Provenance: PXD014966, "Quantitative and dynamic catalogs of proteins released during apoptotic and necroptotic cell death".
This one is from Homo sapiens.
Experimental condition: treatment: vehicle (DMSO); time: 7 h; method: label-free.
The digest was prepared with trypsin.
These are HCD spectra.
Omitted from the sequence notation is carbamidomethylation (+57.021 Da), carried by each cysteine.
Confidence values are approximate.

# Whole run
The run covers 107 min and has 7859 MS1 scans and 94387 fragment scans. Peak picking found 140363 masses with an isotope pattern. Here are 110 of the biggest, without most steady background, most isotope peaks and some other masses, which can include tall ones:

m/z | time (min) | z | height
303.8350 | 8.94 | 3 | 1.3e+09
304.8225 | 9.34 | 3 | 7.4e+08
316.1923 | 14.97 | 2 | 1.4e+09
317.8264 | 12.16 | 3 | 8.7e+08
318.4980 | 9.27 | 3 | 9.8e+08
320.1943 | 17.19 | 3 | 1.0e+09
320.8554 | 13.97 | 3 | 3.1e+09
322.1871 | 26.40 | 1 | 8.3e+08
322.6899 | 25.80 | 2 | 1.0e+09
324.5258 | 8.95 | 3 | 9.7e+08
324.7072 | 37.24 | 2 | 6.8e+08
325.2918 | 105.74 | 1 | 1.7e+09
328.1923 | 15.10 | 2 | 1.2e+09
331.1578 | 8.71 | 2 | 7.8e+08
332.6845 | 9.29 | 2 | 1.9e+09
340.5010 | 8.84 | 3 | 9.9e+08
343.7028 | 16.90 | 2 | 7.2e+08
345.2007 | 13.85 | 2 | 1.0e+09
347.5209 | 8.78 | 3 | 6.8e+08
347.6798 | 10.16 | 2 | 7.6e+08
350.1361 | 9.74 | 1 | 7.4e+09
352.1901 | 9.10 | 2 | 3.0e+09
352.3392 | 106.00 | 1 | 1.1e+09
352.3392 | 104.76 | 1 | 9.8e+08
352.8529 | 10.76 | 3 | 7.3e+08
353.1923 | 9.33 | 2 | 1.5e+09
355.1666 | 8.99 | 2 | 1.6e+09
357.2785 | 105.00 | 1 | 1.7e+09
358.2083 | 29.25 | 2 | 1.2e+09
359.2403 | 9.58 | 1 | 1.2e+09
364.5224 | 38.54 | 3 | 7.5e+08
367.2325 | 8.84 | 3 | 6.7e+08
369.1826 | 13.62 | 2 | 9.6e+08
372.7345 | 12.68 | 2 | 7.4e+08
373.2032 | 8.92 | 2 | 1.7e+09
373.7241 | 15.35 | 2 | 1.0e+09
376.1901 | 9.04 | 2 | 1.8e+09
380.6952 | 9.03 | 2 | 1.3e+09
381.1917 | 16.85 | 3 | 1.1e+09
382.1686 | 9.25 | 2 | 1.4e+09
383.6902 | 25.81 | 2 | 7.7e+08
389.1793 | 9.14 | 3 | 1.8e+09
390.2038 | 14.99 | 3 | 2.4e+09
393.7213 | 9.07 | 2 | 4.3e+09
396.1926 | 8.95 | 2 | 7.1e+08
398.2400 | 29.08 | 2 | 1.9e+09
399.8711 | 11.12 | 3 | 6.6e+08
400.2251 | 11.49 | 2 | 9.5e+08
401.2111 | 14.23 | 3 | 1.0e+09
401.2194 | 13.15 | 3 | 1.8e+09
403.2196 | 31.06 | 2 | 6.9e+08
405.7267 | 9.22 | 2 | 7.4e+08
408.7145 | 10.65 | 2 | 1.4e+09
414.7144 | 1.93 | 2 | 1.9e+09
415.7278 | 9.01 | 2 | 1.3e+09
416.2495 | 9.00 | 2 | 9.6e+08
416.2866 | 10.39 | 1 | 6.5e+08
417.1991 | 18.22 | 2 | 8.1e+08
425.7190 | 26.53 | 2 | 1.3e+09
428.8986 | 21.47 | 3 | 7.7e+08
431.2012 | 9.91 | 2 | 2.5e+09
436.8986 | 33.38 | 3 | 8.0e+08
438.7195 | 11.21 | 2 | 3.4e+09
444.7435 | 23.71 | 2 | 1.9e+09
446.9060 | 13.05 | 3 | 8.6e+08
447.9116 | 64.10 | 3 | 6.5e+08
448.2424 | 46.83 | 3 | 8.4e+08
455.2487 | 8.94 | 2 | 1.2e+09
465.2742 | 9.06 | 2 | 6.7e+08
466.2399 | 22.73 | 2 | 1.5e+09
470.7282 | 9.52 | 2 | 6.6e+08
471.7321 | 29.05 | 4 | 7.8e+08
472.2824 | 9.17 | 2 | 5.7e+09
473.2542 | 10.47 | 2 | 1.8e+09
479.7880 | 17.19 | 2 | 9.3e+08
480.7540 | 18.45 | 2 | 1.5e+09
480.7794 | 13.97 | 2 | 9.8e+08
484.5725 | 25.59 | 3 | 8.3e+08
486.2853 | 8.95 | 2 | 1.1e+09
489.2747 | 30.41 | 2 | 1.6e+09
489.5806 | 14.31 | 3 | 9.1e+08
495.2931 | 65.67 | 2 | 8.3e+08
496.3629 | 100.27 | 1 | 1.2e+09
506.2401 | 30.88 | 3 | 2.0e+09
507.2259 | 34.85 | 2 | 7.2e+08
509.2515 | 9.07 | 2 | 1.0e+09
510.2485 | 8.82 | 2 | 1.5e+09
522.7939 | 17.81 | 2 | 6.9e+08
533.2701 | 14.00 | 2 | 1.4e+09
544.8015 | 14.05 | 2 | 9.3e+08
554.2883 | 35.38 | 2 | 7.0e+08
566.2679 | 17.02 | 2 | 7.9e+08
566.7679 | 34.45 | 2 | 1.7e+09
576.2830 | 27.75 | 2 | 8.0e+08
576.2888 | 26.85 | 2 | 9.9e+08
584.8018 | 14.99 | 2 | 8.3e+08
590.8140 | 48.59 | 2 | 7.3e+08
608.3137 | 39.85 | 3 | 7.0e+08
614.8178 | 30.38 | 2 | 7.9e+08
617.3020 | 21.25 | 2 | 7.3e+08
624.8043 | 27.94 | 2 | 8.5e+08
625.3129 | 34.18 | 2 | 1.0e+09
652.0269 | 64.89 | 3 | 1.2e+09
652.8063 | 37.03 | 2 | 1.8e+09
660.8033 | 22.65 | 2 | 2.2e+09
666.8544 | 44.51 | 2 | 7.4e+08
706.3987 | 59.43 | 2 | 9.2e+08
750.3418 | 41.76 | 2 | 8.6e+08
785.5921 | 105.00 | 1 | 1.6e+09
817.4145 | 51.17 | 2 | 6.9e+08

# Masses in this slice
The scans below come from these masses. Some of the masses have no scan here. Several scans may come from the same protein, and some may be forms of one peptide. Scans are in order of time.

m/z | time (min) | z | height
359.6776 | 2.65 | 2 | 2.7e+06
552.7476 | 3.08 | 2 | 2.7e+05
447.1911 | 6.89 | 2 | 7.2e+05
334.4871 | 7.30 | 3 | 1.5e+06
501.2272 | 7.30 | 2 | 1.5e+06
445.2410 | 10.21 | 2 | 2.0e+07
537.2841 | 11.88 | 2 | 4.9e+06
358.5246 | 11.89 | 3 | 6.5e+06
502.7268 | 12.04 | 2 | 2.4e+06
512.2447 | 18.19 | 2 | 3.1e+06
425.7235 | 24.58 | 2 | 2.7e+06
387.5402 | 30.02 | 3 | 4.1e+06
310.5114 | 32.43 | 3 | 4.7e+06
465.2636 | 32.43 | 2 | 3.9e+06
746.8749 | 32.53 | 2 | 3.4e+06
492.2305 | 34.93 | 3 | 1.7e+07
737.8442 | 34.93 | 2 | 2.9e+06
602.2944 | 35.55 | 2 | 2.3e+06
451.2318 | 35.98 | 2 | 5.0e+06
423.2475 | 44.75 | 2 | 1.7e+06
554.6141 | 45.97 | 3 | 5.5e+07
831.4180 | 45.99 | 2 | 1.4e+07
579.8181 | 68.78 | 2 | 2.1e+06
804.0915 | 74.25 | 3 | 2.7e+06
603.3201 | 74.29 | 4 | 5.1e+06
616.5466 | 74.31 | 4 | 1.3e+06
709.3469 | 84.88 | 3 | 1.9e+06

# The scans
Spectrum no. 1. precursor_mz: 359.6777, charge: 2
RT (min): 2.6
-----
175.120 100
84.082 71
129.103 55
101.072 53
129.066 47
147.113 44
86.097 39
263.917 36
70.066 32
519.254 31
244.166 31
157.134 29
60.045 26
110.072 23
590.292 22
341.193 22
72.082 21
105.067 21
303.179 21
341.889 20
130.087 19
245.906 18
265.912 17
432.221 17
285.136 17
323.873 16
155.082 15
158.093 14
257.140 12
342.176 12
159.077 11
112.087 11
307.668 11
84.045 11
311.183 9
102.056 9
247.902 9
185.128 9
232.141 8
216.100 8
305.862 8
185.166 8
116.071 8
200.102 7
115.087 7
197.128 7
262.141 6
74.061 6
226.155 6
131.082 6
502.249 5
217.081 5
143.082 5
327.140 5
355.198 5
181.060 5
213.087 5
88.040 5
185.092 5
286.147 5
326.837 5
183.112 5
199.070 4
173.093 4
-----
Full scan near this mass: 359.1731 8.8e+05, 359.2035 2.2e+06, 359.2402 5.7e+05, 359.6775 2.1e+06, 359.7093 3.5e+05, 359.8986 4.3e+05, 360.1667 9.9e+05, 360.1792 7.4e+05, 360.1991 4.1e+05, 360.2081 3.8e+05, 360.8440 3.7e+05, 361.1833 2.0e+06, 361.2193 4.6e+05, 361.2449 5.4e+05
Possible peptides:
1. GAASEAGR | 0.99
What each peak is: 175.120: y1+; 101.072: a2+; 129.066: b2+; 519.254: y5+; 60.045: immonium S; 590.292: y6+; 303.179: y3+; 432.221: y4+; 158.093: y1-NH3+; 112.087: immonium R-NH3; 84.045: immonium E-H2O; 102.056: immonium E; 232.141: y2+; 200.102: b3+

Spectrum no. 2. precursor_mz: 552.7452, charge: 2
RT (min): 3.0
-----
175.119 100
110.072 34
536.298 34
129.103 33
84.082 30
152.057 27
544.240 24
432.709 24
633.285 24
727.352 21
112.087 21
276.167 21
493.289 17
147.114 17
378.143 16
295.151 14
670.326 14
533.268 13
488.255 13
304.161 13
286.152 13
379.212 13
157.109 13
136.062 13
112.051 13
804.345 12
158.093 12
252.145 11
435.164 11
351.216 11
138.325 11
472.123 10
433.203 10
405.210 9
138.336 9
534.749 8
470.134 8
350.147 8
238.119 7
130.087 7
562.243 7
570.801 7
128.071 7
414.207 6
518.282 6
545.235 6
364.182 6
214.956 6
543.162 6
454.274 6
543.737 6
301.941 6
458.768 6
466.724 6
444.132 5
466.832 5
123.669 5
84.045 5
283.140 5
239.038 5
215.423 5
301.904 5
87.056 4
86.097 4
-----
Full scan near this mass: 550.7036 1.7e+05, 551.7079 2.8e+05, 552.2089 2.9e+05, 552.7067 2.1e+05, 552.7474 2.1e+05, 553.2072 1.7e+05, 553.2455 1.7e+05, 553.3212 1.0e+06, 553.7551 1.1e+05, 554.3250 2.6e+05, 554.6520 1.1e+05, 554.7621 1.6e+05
Possible peptides:
1. (-17.03)-QEHGHQETR | 0.99
What each peak is: 175.119: y1+; 110.072: immonium H; 544.240: precursor-NH3++; 432.709: y7++; 727.352: y6+; 112.087: immonium R-NH3; 276.167: y2+; 378.143: b3+; 670.326: y5+; 533.268: y4+; 157.109: y1-H2O+; 158.093: y1-NH3+; 435.164: b4+; 405.210: y3+; 350.147: a3+; 364.182: y6++; 543.737: precursor-H2O++; 84.045: a1+

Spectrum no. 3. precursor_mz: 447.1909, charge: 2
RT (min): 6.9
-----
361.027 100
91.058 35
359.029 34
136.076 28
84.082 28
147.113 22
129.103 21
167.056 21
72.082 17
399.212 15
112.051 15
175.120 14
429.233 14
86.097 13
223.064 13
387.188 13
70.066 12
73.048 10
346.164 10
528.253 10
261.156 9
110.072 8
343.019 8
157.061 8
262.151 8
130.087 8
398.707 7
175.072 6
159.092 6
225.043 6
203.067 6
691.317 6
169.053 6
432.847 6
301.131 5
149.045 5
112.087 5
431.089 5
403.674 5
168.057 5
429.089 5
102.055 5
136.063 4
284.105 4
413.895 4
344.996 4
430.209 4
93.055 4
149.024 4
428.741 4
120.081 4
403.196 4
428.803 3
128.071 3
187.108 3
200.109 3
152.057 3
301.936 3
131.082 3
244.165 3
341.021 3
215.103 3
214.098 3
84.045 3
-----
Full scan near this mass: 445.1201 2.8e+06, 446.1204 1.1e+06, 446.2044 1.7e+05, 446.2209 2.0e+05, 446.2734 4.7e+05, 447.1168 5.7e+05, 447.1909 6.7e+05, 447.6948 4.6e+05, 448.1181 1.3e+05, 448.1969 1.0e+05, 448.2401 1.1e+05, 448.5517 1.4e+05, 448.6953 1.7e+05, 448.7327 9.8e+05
Possible peptides:
1. SDYEHSR | 0.99
What each peak is: 136.076: immonium Y; 399.212: y3+; 175.120: y1+; 346.164: y5++; 528.253: y4+; 110.072: immonium H; 262.151: y2+; 175.072: a2+; 203.067: b2+; 691.317: y5+; 112.087: immonium R-NH3; 403.674: y6++; 102.055: immonium E; 84.045: immonium E-H2O

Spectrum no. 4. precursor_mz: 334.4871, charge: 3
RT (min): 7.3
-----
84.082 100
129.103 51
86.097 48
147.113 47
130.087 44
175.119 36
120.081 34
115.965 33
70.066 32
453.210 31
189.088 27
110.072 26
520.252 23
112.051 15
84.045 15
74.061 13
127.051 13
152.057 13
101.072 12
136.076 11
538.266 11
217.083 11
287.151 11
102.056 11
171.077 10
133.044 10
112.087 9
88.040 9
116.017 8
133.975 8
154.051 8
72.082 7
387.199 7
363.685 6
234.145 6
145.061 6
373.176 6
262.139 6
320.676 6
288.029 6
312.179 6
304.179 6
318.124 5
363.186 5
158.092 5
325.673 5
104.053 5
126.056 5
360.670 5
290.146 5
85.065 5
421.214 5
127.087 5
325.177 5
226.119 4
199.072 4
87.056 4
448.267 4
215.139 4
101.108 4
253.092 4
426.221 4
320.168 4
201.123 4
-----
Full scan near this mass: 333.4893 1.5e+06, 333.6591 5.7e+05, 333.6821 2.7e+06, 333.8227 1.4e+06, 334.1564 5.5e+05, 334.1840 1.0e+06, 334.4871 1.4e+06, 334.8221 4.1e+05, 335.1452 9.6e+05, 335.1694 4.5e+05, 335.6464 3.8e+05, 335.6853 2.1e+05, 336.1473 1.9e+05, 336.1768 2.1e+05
Possible peptides:
1. CSNHLQDK | 0.90
What each peak is: 84.082: immonium K-NH3; 129.103: y1-H2O+; 86.097: immonium L/I; 147.113: y1+; 130.087: y1-NH3+; 110.072: immonium H; 84.045: immonium Q-NH3; 74.061: y1++; 101.072: immonium Q; 133.044: a1+; 88.040: immonium D; 373.176: y3-NH3+; 262.139: y2+; 320.676: y5++; 421.214: y7++; 87.056: immonium N; 101.108: immonium K

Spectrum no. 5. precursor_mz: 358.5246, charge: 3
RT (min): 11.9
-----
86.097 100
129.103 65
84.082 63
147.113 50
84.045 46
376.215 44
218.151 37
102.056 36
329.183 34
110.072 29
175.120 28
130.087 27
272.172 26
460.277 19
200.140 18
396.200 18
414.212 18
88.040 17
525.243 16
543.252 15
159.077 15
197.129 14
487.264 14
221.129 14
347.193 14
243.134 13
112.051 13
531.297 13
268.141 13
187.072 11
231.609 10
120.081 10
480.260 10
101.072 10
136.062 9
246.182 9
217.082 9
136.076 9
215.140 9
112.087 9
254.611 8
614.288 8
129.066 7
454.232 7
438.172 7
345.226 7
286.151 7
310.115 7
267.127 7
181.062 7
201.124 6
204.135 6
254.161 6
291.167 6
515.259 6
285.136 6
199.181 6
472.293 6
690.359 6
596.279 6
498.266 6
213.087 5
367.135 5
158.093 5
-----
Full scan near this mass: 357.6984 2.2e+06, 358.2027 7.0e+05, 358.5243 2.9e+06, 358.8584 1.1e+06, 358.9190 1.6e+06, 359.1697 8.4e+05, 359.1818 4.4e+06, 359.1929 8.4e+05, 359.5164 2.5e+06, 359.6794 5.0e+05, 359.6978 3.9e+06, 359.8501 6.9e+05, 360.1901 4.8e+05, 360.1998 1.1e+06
Possible peptides:
1. ERQEALEAK | 0.99
What each peak is: 86.097: immonium L/I; 129.103: y1-H2O+; 84.082: immonium K-NH3; 147.113: y1+; 84.045: immonium E-H2O; 218.151: y2+; 102.056: a1+; 329.183: y3-H2O+; 130.087: y1-NH3+; 460.277: y4+; 200.140: y2-H2O+; 396.200: b3-H2O+; 414.212: b3+; 525.243: b4-H2O+; 543.252: b4+; 347.193: y3+; 268.141: b2-H2O+; 101.072: immonium Q; 112.087: immonium R-NH3; 614.288: b5+; 286.151: b2+; 201.124: y2-NH3+; 515.259: a4+; 596.279: b5-H2O+

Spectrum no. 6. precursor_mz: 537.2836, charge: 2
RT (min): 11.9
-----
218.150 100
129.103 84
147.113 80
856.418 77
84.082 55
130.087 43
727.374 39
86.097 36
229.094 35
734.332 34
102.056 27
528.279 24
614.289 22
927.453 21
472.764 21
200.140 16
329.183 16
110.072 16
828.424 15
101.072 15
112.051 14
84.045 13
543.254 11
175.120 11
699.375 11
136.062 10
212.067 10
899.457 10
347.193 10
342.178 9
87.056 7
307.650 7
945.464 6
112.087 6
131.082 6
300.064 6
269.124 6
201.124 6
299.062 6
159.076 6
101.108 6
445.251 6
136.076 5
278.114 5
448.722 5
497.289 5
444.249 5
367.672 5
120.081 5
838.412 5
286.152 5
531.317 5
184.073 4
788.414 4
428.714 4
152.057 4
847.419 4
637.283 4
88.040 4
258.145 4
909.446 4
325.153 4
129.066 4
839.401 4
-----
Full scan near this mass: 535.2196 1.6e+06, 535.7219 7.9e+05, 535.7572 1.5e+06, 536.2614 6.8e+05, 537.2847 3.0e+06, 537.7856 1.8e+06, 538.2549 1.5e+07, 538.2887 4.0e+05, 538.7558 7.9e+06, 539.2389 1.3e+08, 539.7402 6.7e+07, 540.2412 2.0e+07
The same neutral mass as scan 5, in a different charge state and at about the same time. The peaks in common include scan 5's b2+, b4+, b5+, y1+, y2+ and y3+.
Possible peptides:
1. ERQEALEAK | 0.99
What each peak is: 218.150: y2+; 129.103: y1-H2O+; 147.113: y1+; 856.418: b7+; 84.082: immonium K-NH3; 130.087: y1-NH3+; 727.374: b6+; 86.097: immonium L/I; 102.056: a1+; 528.279: precursor-H2O++; 614.289: b5+; 927.453: b8+; 472.764: y8++; 200.140: y2-H2O+; 329.183: y3-H2O+; 828.424: a7+; 101.072: immonium Q; 84.045: immonium E-H2O; 543.254: b4+; 899.457: a8+; 347.193: y3+; 307.650: b5++; 112.087: immonium R-NH3; 269.124: b2-NH3+; 201.124: y2-NH3+; 101.108: immonium K; 838.412: b7-H2O+; 286.152: b2+; 531.317: y5+; 788.414: y7+; 428.714: b7++; 909.446: b8-H2O+; 839.401: b7-NH3+

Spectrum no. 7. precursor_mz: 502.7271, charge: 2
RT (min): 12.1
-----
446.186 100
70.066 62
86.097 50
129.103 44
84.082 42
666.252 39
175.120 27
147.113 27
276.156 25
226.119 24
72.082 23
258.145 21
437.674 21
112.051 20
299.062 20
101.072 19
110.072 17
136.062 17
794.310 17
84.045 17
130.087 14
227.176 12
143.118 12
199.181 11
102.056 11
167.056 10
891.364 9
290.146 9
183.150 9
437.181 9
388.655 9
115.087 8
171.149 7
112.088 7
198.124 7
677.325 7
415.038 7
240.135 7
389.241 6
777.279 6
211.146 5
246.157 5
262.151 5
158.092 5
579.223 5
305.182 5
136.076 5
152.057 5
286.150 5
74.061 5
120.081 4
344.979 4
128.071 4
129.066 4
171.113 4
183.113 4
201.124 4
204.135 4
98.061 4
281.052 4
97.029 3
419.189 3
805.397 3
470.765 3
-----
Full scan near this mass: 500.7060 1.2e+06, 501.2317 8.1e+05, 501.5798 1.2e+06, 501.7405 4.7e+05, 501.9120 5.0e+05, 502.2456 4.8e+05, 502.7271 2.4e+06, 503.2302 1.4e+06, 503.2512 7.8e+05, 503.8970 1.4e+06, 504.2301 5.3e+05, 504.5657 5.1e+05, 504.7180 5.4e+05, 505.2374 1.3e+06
Possible peptides:
1. IPQSCEDR | 0.99
What each peak is: 446.186: y7++; 70.066: immonium P; 86.097: immonium L/I; 666.252: y5+; 175.120: y1+; 226.119: internal PQ; 437.674: y7-NH3++; 101.072: immonium Q; 794.310: y6+; 84.045: immonium E-H2O; 102.056: immonium E; 891.364: y7+; 290.146: y2+; 183.150: a2+; 437.181: y7-H2O++; 388.655: y6-H2O++; 112.088: immonium R-NH3; 198.124: internal PQ-CO; 777.279: y6-NH3+; 211.146: b2+; 158.092: y1-NH3+; 579.223: y4+; 419.189: y3+

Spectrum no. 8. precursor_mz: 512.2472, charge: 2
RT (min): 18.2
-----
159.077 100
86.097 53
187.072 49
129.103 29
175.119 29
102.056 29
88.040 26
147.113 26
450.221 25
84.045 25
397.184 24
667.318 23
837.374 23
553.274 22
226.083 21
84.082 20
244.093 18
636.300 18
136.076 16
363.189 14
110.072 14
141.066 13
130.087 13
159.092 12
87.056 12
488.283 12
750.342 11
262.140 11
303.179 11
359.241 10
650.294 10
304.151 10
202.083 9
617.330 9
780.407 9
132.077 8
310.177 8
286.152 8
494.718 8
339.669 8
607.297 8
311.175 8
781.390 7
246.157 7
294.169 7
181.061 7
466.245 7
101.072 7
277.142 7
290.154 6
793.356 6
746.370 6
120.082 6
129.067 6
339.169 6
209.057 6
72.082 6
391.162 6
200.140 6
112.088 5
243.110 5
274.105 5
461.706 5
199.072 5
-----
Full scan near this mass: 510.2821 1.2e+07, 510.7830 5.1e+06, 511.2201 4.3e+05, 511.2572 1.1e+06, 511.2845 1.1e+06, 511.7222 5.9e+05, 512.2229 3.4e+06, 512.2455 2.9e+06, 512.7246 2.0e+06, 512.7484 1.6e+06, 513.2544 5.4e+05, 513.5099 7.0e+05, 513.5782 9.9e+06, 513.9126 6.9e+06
Possible peptides:
1. ENLNSYQR | 0.99
What each peak is: 86.097: immonium L/I; 175.119: y1+; 102.056: a1+; 84.045: immonium E-H2O; 667.318: y5+; 553.274: y4+; 226.083: b2-H2O+; 244.093: b2+; 136.076: immonium Y; 87.056: immonium N; 303.179: y2+; 650.294: y5-NH3+; 780.407: y6+; 286.152: y2-NH3+; 466.245: y3+; 101.072: immonium Q; 277.142: y4++; 339.169: b3-H2O+; 112.088: immonium R-NH3
Probable second peptide in the scan: DASNWSTDK/2 at m/z 512.22, with 147.113: y1+; 187.072: b2+; 262.140: y2+; 274.105: b3+; 363.189: y3+; 450.221: y4+; 636.300: y5+; 750.342: y6+; 837.374: y7+

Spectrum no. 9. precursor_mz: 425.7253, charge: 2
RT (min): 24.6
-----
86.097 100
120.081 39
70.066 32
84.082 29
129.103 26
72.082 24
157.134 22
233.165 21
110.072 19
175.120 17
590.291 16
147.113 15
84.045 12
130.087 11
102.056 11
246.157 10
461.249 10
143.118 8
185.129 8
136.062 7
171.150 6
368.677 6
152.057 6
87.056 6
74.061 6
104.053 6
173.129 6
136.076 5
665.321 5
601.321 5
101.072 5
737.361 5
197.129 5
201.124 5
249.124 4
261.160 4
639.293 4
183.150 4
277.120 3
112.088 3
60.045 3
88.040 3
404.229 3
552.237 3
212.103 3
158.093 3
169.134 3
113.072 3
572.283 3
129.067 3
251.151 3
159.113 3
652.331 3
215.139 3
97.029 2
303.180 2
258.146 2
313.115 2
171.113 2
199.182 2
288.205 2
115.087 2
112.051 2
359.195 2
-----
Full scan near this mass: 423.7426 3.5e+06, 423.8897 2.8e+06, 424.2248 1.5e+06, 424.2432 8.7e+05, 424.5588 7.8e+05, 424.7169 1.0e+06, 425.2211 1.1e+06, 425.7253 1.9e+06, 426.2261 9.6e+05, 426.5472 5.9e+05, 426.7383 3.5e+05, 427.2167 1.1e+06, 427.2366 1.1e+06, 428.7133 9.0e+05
Possible peptides:
1. LFEGTGAR | 0.99
What each peak is: 86.097: immonium L/I; 120.081: immonium F; 233.165: a2+; 175.120: y1+; 590.291: y6+; 84.045: immonium E-H2O; 102.056: immonium E; 246.157: y2+; 461.249: y5+; 74.061: immonium T; 737.361: y7+; 261.160: b2+; 112.088: immonium R-NH3; 404.229: y4+; 158.093: y1-NH3+; 572.283: y6-H2O+; 303.180: y3+

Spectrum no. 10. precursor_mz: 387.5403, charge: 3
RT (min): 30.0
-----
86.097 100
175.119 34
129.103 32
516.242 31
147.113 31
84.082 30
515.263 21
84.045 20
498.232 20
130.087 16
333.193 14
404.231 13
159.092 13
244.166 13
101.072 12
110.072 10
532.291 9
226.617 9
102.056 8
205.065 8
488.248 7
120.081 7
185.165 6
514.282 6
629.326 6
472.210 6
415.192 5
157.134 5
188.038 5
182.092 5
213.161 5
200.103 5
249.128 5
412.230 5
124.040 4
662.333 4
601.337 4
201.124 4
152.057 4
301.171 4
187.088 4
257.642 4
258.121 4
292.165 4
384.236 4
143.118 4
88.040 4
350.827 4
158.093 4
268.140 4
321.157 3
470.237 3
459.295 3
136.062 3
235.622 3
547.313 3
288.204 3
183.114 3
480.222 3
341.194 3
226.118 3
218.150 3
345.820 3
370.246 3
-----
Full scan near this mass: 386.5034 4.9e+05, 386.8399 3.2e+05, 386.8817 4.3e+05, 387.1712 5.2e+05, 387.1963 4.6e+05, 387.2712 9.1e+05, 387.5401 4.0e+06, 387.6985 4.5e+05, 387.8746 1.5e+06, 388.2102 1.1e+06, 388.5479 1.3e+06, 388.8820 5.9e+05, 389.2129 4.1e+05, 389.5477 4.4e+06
Possible peptides:
1. ERETLQAWK | 0.99
What each peak is: 86.097: immonium L/I; 129.103: y1-H2O+; 516.242: b4+; 147.113: y1+; 84.082: immonium K-NH3; 515.263: y4-NH3+; 84.045: immonium E-H2O; 498.232: b4-H2O+; 130.087: y1-NH3+; 333.193: y2+; 404.231: y3+; 159.092: immonium W; 101.072: immonium Q; 532.291: y4+; 102.056: a1+; 488.248: a4+; 514.282: y4-H2O+; 629.326: b5+; 415.192: b3+; 200.103: internal QA; 268.140: b2-H2O+

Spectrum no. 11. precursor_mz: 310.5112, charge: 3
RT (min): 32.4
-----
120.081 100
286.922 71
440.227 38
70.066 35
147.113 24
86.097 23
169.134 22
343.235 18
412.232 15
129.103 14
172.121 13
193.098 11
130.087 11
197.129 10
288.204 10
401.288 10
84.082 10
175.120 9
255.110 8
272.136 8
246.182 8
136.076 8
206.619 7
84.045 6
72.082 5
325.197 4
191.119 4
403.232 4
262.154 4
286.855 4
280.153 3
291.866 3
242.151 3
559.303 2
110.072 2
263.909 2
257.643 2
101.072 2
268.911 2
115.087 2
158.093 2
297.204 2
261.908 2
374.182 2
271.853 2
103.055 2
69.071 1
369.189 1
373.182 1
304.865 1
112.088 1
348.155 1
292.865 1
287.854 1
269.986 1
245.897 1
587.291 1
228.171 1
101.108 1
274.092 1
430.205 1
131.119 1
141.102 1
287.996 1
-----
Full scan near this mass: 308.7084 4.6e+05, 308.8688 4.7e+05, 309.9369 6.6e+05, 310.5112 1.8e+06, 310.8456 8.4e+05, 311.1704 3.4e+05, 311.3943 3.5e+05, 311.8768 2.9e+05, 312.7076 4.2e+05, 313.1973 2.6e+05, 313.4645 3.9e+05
Possible peptides:
1. DRPAFPVK | 0.99
What each peak is: 120.081: immonium F; 440.227: b4+; 70.066: immonium P; 147.113: y1+; 169.134: internal PV-CO; 343.235: y3+; 412.232: a4+; 129.103: y1-H2O+; 172.121: y3++; 130.087: y1-NH3+; 197.129: internal PV; 84.082: immonium K-NH3; 255.110: b2-NH3+; 272.136: b2+; 246.182: y2+; 72.082: immonium V; 325.197: internal RPA; 559.303: a5+; 369.189: b3+; 112.088: immonium R-NH3; 587.291: b5+; 228.171: y2-H2O+; 101.108: immonium K

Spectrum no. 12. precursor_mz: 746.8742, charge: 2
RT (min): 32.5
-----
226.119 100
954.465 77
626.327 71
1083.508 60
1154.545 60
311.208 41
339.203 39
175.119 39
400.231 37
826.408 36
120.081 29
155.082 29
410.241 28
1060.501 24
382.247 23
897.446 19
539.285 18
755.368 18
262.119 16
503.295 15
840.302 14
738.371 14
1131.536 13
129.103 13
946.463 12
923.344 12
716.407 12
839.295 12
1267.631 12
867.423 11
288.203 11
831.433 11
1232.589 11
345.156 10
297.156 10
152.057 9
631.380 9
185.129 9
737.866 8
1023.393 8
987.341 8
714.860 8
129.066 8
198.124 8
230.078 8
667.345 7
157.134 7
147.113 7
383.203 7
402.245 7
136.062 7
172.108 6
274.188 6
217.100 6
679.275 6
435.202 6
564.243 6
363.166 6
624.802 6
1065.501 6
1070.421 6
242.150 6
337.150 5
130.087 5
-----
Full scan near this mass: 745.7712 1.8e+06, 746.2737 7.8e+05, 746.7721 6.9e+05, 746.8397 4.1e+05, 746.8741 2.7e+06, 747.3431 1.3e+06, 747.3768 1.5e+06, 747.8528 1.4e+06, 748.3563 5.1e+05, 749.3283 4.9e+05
Possible peptides:
1. PGALAEGAAEPEPQR | 0.99
What each peak is: 226.119: b3+; 954.465: y9+; 626.327: y5+; 1083.508: y10+; 1154.545: y11+; 311.208: a4+; 339.203: b4+; 175.119: y1+; 400.231: y3+; 826.408: y7+; 155.082: b2+; 410.241: b5+; 382.247: a5+; 897.446: y8+; 539.285: b6+; 755.368: y6+; 738.371: precursor-H2O++ isotope; 946.463: b11-H2O+; 1267.631: y12+; 867.423: b10+; 185.129: internal AL; 737.866: precursor-H2O++; 129.066: internal GA; 198.124: a3+; 667.345: b8+; 157.134: internal AL-CO; 383.203: y3-NH3+; 1065.501: y10-H2O+; 242.150: internal GAL

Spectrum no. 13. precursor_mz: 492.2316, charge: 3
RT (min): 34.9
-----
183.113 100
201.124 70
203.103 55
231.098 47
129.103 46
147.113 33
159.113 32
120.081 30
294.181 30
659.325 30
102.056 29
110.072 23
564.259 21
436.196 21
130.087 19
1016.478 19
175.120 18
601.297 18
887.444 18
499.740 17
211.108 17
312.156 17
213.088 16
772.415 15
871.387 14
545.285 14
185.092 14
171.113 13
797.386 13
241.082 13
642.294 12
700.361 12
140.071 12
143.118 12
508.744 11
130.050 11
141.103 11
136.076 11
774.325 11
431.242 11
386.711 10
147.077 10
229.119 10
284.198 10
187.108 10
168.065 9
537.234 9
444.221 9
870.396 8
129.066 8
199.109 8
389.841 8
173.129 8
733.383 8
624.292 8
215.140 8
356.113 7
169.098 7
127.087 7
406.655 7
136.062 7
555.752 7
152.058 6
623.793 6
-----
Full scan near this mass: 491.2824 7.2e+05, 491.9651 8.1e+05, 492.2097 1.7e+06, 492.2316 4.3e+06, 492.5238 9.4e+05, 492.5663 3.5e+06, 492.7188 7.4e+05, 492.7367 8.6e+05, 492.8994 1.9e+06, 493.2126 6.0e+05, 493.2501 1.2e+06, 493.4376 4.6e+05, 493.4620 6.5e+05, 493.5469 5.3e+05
Possible peptides:
1. EVTEEDLNNHFK | 0.99
What each peak is: 201.124: a2+; 203.103: internal TE-CO; 231.098: internal TE; 129.103: y1-H2O+; 147.113: y1+; 120.081: immonium F; 294.181: y2+; 659.325: y5+; 102.056: a1+; 110.072: immonium H; 564.259: y9-H2O++; 130.087: y1-NH3+; 1016.478: y8+; 887.444: y7+; 499.740: y8-H2O++; 211.108: b2-H2O+; 312.156: b3-H2O+; 213.088: internal TE-H2O; 772.415: y6+; 545.285: y4+; 642.294: y5-NH3+; 508.744: y8++; 431.242: y3+; 386.711: y6++; 229.119: b2+; 444.221: y7++; 870.396: y7-NH3+; 624.292: y10++ isotope; 623.793: y10++

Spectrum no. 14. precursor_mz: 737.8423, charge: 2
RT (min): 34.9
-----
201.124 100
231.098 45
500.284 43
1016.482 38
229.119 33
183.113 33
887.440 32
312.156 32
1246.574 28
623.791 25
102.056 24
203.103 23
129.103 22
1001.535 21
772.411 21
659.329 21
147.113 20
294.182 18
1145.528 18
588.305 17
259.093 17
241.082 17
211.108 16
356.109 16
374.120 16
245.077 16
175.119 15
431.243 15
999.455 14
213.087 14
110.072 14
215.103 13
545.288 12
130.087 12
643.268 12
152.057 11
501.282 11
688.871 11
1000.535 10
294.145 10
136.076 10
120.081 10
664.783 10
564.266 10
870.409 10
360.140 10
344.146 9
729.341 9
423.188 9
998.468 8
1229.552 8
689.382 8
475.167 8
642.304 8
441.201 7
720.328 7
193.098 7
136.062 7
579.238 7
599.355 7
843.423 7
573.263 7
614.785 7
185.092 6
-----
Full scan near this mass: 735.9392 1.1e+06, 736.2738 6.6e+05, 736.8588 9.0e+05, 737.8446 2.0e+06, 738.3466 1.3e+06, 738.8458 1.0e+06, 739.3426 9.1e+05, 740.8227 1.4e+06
Same neutral mass as scan 13, in a different charge state and at about the same time. Recurring here: scan 13's y2+, y3+, y4+, y5+, y6+, y7+, y8+ and y10++.
Possible peptides:
1. EVTEEDLNNHFK | 0.99
What each peak is: 201.124: a2+; 231.098: internal TE; 1016.482: y8+; 229.119: b2+; 887.440: y7+; 312.156: b3-H2O+; 1246.574: y10+; 623.791: y10++; 102.056: a1+; 203.103: internal TE-CO; 129.103: y1-H2O+; 772.411: y6+; 659.329: y5+; 147.113: y1+; 294.182: y2+; 1145.528: y9+; 259.093: internal EE; 241.082: internal EE-H2O; 211.108: b2-H2O+; 356.109: internal EED-H2O; 374.120: internal EED; 245.077: internal ED; 431.243: y3+; 999.455: y8-NH3+; 213.087: internal TE-H2O; 110.072: immonium H; 545.288: y4+; 130.087: y1-NH3+; 120.081: immonium F; 564.266: y9-H2O++; 870.409: y7-NH3+; 360.140: internal TEE; 998.468: y8-H2O+; 1229.552: y10-NH3+; 475.167: internal TEED; 642.304: y5-NH3+; 441.201: b4-H2O+; 573.263: y9++; 614.785: y10-H2O++

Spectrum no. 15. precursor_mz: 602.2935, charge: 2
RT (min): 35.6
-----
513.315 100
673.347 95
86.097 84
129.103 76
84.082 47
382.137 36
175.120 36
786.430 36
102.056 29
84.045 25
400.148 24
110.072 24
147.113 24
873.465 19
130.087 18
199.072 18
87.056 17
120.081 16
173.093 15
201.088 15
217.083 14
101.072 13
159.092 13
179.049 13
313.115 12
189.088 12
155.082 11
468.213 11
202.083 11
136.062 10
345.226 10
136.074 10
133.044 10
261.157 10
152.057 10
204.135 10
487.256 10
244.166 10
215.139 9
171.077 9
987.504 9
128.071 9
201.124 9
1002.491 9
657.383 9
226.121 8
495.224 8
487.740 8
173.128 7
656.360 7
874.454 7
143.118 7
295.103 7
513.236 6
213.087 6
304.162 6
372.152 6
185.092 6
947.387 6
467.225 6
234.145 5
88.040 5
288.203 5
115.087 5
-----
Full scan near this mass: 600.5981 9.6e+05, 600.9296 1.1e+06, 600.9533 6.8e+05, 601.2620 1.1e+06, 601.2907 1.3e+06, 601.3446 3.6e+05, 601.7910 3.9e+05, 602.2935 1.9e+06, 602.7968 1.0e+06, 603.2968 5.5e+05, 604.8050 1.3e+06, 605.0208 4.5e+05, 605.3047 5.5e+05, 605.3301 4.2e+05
Possible peptides:
1. ESNSLCPAGIR | 0.99
What each peak is: 513.315: y5+; 673.347: y6+; 86.097: immonium L/I; 175.120: y1+; 786.430: y7+; 102.056: a1+; 84.045: immonium E-H2O; 400.148: b4-H2O+; 873.465: y8+; 199.072: b2-H2O+; 87.056: immonium N; 217.083: b2+; 313.115: b3-H2O+; 189.088: a2+; 202.083: internal SN; 345.226: y3+; 133.044: immonium C(cam); 987.504: y9+; 201.124: internal SL; 226.121: internal PAG; 173.128: internal SL-CO; 513.236: b5-H2O+; 288.203: y2+

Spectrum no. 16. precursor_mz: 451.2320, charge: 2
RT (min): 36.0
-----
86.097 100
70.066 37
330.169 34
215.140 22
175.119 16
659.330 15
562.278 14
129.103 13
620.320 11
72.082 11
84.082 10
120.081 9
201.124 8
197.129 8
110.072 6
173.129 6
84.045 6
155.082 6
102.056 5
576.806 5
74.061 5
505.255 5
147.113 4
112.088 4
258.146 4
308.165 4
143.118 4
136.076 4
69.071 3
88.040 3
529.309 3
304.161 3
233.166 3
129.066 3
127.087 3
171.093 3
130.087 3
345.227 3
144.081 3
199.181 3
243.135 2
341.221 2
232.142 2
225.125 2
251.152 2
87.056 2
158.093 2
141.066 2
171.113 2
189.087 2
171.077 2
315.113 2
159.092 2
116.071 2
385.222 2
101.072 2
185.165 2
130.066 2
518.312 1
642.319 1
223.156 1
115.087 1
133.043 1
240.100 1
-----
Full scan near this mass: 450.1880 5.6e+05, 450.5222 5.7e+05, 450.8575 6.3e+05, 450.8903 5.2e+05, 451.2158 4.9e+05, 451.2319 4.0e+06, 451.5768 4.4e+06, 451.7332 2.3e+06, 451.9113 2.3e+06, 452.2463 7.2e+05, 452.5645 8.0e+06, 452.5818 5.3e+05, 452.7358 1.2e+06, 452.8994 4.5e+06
Possible peptides:
1. ELPGCLGR | 0.99
What each peak is: 86.097: immonium L/I; 70.066: immonium P; 330.169: y6++; 215.140: a2+; 175.119: y1+; 659.330: y6+; 562.278: y5+; 84.045: immonium E-H2O; 155.082: internal PG; 102.056: a1+; 505.255: y4+; 112.088: immonium R-NH3; 143.118: internal LG-CO; 127.087: internal PG-CO; 345.227: y3+; 243.135: b2+; 232.142: y2+; 225.125: b2-H2O+; 158.093: y1-NH3+; 171.113: internal LG; 315.113: internal PGC; 133.043: immonium C(cam)

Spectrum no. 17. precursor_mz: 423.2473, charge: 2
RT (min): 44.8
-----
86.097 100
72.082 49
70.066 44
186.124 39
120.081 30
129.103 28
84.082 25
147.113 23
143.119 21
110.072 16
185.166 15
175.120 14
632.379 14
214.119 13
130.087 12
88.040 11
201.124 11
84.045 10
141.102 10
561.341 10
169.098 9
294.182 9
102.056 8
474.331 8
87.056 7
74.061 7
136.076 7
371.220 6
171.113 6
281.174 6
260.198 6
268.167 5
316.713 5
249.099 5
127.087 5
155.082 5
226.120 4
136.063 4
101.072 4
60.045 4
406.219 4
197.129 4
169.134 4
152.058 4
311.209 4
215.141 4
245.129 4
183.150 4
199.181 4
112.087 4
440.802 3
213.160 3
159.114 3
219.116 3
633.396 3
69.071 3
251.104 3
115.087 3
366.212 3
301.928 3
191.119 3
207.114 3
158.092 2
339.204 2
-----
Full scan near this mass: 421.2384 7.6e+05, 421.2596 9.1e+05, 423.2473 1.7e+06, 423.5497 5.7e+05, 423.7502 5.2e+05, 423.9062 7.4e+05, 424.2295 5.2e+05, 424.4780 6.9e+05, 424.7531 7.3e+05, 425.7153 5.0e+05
Possible peptides:
1. NVAPGIFK | 0.95
What each peak is: 86.097: immonium L/I; 72.082: immonium V; 70.066: immonium P; 186.124: a2+; 120.081: immonium F; 129.103: y1-H2O+; 84.082: immonium K-NH3; 147.113: y1+; 143.119: internal VA-CO; 632.379: y6+; 214.119: b2+; 130.087: y1-NH3+; 141.102: internal AP-CO; 561.341: y5+; 169.098: internal AP; 294.182: y2+; 87.056: a1+; 171.113: internal VA; 281.174: y5++; 268.167: internal VAP; 127.087: internal PG-CO; 155.082: internal PG; 226.120: internal APG; 339.204: internal APGI

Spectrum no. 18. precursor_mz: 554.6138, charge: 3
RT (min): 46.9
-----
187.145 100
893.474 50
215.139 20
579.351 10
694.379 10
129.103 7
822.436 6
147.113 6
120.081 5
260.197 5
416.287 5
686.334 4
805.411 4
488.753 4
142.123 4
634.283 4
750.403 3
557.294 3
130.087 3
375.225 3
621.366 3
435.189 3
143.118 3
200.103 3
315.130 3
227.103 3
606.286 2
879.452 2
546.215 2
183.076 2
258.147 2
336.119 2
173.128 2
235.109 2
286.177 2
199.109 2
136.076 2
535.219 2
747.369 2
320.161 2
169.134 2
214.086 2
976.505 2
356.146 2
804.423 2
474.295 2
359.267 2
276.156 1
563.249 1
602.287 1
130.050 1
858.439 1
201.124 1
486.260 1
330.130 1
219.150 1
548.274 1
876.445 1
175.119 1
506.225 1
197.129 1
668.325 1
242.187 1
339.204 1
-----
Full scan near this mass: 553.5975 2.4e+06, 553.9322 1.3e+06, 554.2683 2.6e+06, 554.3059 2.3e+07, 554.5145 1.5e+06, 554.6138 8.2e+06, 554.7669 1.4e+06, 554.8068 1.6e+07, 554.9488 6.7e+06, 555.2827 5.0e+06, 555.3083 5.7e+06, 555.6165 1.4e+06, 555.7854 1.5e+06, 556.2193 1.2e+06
Possible peptides:
1. KVEEAEPEEFVVEK | 0.90
What each peak is: 129.103: y1-H2O+; 147.113: y1+; 120.081: immonium F; 686.334: b6+; 488.753: y8++; 750.403: y6+; 557.294: b5+; 130.087: y1-NH3+; 375.225: y3+; 621.366: y5+; 879.452: y7+; 258.147: y2-H2O+; 976.505: y8+; 474.295: y4+; 276.156: y2+; 486.260: b4+; 668.325: b6-H2O+; 339.204: b3-H2O+
Probable second peptide in the scan: TIAQDYGVLK/2 at m/z 554.31, with 215.139: b2+; 260.197: y2+; 286.177: b3+; 359.267: y3+; 416.287: y4+; 579.351: y5+; 694.379: y6+; 822.436: y7+; 893.474: y8+

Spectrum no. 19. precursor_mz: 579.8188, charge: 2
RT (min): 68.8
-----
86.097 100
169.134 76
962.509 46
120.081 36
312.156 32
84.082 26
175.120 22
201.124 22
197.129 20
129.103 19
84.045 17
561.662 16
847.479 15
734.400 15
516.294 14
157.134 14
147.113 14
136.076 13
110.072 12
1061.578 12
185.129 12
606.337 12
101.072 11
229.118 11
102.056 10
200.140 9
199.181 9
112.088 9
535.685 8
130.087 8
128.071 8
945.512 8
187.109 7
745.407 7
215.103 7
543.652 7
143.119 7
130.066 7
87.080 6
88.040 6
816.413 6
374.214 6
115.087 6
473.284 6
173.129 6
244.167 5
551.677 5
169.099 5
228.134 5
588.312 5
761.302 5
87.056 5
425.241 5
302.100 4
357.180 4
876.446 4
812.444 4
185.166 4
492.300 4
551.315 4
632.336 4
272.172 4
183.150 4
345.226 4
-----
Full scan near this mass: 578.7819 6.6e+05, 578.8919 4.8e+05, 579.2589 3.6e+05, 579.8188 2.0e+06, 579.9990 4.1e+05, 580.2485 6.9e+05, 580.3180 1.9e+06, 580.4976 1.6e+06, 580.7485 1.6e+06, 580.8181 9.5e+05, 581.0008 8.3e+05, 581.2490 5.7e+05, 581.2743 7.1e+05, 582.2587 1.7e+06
Possible peptides:
1. PVDLQNFGLR | 0.99
What each peak is: 86.097: immonium L/I; 169.134: a2+; 962.509: y8+; 120.081: immonium F; 312.156: b3+; 175.120: y1+; 201.124: internal DL-CO; 197.129: b2+; 84.045: immonium Q-NH3; 847.479: y7+; 734.400: y6+; 1061.578: y9+; 606.337: y5+; 101.072: immonium Q; 229.118: internal DL; 112.088: immonium R-NH3; 187.109: internal VD-CO; 215.103: internal VD; 88.040: immonium D; 87.056: immonium N; 425.241: b4+; 357.180: internal DLQ; 492.300: y4+; 345.226: y3+

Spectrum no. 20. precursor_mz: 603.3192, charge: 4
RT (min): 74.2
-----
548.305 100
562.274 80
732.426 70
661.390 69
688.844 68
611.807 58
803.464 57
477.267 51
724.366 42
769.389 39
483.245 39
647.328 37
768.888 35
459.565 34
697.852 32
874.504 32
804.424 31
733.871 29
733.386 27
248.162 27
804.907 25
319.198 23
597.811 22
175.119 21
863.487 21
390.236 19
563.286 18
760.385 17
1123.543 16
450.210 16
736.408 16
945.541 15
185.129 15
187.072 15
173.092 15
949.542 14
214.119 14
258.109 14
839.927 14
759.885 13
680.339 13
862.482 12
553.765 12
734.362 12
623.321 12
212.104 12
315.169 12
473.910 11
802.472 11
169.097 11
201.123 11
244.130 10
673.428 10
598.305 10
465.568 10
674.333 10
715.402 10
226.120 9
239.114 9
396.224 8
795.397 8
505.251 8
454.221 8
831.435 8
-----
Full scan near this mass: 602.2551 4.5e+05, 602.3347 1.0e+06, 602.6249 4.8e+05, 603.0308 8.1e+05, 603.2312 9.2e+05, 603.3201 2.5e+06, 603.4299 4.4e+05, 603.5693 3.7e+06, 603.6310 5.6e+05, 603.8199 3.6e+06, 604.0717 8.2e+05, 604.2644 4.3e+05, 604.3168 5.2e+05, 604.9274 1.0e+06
Possible peptides:
1. KVEHEISEGNVATAAAAALASAATK | 0.99
What each peak is: 548.305: y6+; 562.274: b10++; 732.426: y8+; 661.390: y7+; 688.844: b13-H2O++; 611.807: b11++; 803.464: y9+; 477.267: y5+; 724.366: b14-H2O++; 769.389: b15++ isotope; 647.328: b12++; 768.888: b15++; 697.852: b13++; 874.504: y10+; 248.162: y2+; 319.198: y3+; 390.236: y4+; 760.385: b15-H2O++ isotope; 1123.543: b10+; 736.408: b6+; 945.541: y11+; 185.129: internal AL; 173.092: internal AT; 214.119: internal NV; 839.927: b17++; 759.885: b15-H2O++; 553.765: b10-NH3++; 623.321: b5+; 315.169: internal ATAA; 201.123: internal IS; 244.130: internal ATA; 465.568: b13+++; 715.402: y8-NH3+; 226.120: internal ATA-H2O; 795.397: b16-H2O++; 505.251: b9++
Probable second peptide in the scan: DAAFEALGTALK/2 at m/z 603.82, with 187.072: b2+; 258.109: b3+; 673.428: y7+; 802.472: y8+; 949.542: y9+

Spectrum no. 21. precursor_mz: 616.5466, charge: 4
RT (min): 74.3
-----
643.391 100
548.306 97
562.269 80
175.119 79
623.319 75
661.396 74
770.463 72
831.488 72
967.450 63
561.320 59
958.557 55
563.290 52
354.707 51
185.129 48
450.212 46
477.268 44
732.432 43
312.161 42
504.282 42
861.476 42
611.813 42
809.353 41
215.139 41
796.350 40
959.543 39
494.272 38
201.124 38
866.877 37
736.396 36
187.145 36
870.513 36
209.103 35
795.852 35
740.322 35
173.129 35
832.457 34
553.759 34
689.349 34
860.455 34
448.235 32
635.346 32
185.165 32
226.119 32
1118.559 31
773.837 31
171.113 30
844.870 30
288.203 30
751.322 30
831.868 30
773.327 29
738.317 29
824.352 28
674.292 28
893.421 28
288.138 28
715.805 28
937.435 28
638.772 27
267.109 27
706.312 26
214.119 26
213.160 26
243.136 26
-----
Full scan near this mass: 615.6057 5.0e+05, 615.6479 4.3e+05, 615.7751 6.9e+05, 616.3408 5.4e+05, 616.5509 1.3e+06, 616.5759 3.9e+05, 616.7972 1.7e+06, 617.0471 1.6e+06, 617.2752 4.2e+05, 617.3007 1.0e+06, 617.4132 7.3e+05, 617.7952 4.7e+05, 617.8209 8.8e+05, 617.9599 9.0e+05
Possible peptides: unassigned

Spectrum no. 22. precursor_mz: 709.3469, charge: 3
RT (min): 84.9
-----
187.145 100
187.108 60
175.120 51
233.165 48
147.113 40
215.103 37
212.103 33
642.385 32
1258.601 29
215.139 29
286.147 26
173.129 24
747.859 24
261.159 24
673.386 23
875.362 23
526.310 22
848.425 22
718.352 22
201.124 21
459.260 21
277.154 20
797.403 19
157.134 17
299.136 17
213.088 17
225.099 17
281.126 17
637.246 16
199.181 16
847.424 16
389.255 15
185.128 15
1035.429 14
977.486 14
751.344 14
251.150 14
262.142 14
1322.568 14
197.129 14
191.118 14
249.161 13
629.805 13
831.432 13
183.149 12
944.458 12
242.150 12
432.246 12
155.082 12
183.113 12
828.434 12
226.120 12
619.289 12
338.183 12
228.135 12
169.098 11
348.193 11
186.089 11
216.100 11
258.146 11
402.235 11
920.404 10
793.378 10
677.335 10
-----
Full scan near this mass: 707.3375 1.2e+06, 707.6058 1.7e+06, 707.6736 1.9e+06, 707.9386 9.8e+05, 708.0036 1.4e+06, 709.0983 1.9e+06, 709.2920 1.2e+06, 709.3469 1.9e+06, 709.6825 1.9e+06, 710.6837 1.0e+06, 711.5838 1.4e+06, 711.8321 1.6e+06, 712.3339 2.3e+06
Possible peptides:
1. TIYLAIQSSLDFEECAHK with an M+1 precursor | 0.65
What each peak is: 187.145: a2+; 147.113: y1+; 215.139: b2+; 1035.429: y8+; 1322.568: y11+; 197.129: b2-H2O+; 338.183: y3-NH3+; 920.404: y7+

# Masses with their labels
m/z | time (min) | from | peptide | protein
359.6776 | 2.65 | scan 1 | GAASEAGR | FAM50A
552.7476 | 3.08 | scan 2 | (-17.03)-QEHGHQETR | CWC22
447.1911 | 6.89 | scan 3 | SDYEHSR | CWC22
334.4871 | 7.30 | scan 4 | CSNHLQDK | SAP30BP
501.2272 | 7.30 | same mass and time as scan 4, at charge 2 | CSNHLQDK | SAP30BP
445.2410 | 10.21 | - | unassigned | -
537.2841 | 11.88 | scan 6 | ERQEALEAK | CHAF1A
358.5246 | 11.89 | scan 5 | ERQEALEAK | CHAF1A
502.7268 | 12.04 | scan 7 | IPQSCEDR | TTI2
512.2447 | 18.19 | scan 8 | ENLNSYQR | CWC22
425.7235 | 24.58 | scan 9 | LFEGTGAR | TTI2
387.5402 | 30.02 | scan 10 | ERETLQAWK | RENBP
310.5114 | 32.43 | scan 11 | DRPAFPVK | CHAF1A
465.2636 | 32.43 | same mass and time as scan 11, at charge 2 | DRPAFPVK | CHAF1A
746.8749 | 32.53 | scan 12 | PGALAEGAAEPEPQR | TERF2IP
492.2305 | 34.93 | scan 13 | EVTEEDLNNHFK | HIBCH
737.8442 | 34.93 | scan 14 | EVTEEDLNNHFK | HIBCH
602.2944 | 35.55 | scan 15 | ESNSLCPAGIR | USP24
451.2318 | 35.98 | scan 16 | ELPGCLGR | RENBP
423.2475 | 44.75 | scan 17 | NVAPGIFK | USP24
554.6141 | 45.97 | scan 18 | KVEEAEPEEFVVEK | CBX3
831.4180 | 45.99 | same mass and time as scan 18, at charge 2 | KVEEAEPEEFVVEK | CBX3
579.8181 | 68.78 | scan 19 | PVDLQNFGLR | SMARCC1
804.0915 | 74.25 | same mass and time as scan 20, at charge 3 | KVEHEISEGNVATAAAAALASAATK | SMARCC1
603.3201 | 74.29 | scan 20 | KVEHEISEGNVATAAAAALASAATK | SMARCC1
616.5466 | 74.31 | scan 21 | unassigned | -
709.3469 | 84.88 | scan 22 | TIYLAIQSSLDFEECAHK with an M+1 precursor (uncertain) | CWC22, if the peptide is right

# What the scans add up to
- Scans 2, 3 and 8: 3 peptides of Pre-mRNA-splicing factor CWC22 homolog (CWC22, Q9HCG8). These scans cover residues 18-25, 51-57 and 749-757 of its 908 residues. Scan 22 may belong here too.
- Scans 5, 6 and 11: 2 peptides of Chromatin assembly factor 1 subunit A (CHAF1A, Q13111). These scans cover residues 23-30 and 410-418 of its 956 residues.
- Scans 7 and 9: 2 peptides of TELO2-interacting protein 2 (TTI2, Q6NXR4). These scans cover residues 67-74 and 480-487 of its 508 residues.
- Scans 10 and 16: 2 peptides of N-acylglucosamine 2-epimerase (RENBP, P51606). These scans cover residues 14-22 and 245-252 of its 427 residues.
- Scans 15 and 17: 2 peptides of Ubiquitin carboxyl-terminal hydrolase 24 (USP24, Q9UPU5). These scans cover residues 1357-1367 and 2358-2365 of its 2620 residues.
- Scans 19 and 20: 2 peptides of SWI/SNF complex subunit SMARCC1 (SMARCC1, Q92922). These scans cover residues 593-602 and 856-880 of its 1105 residues.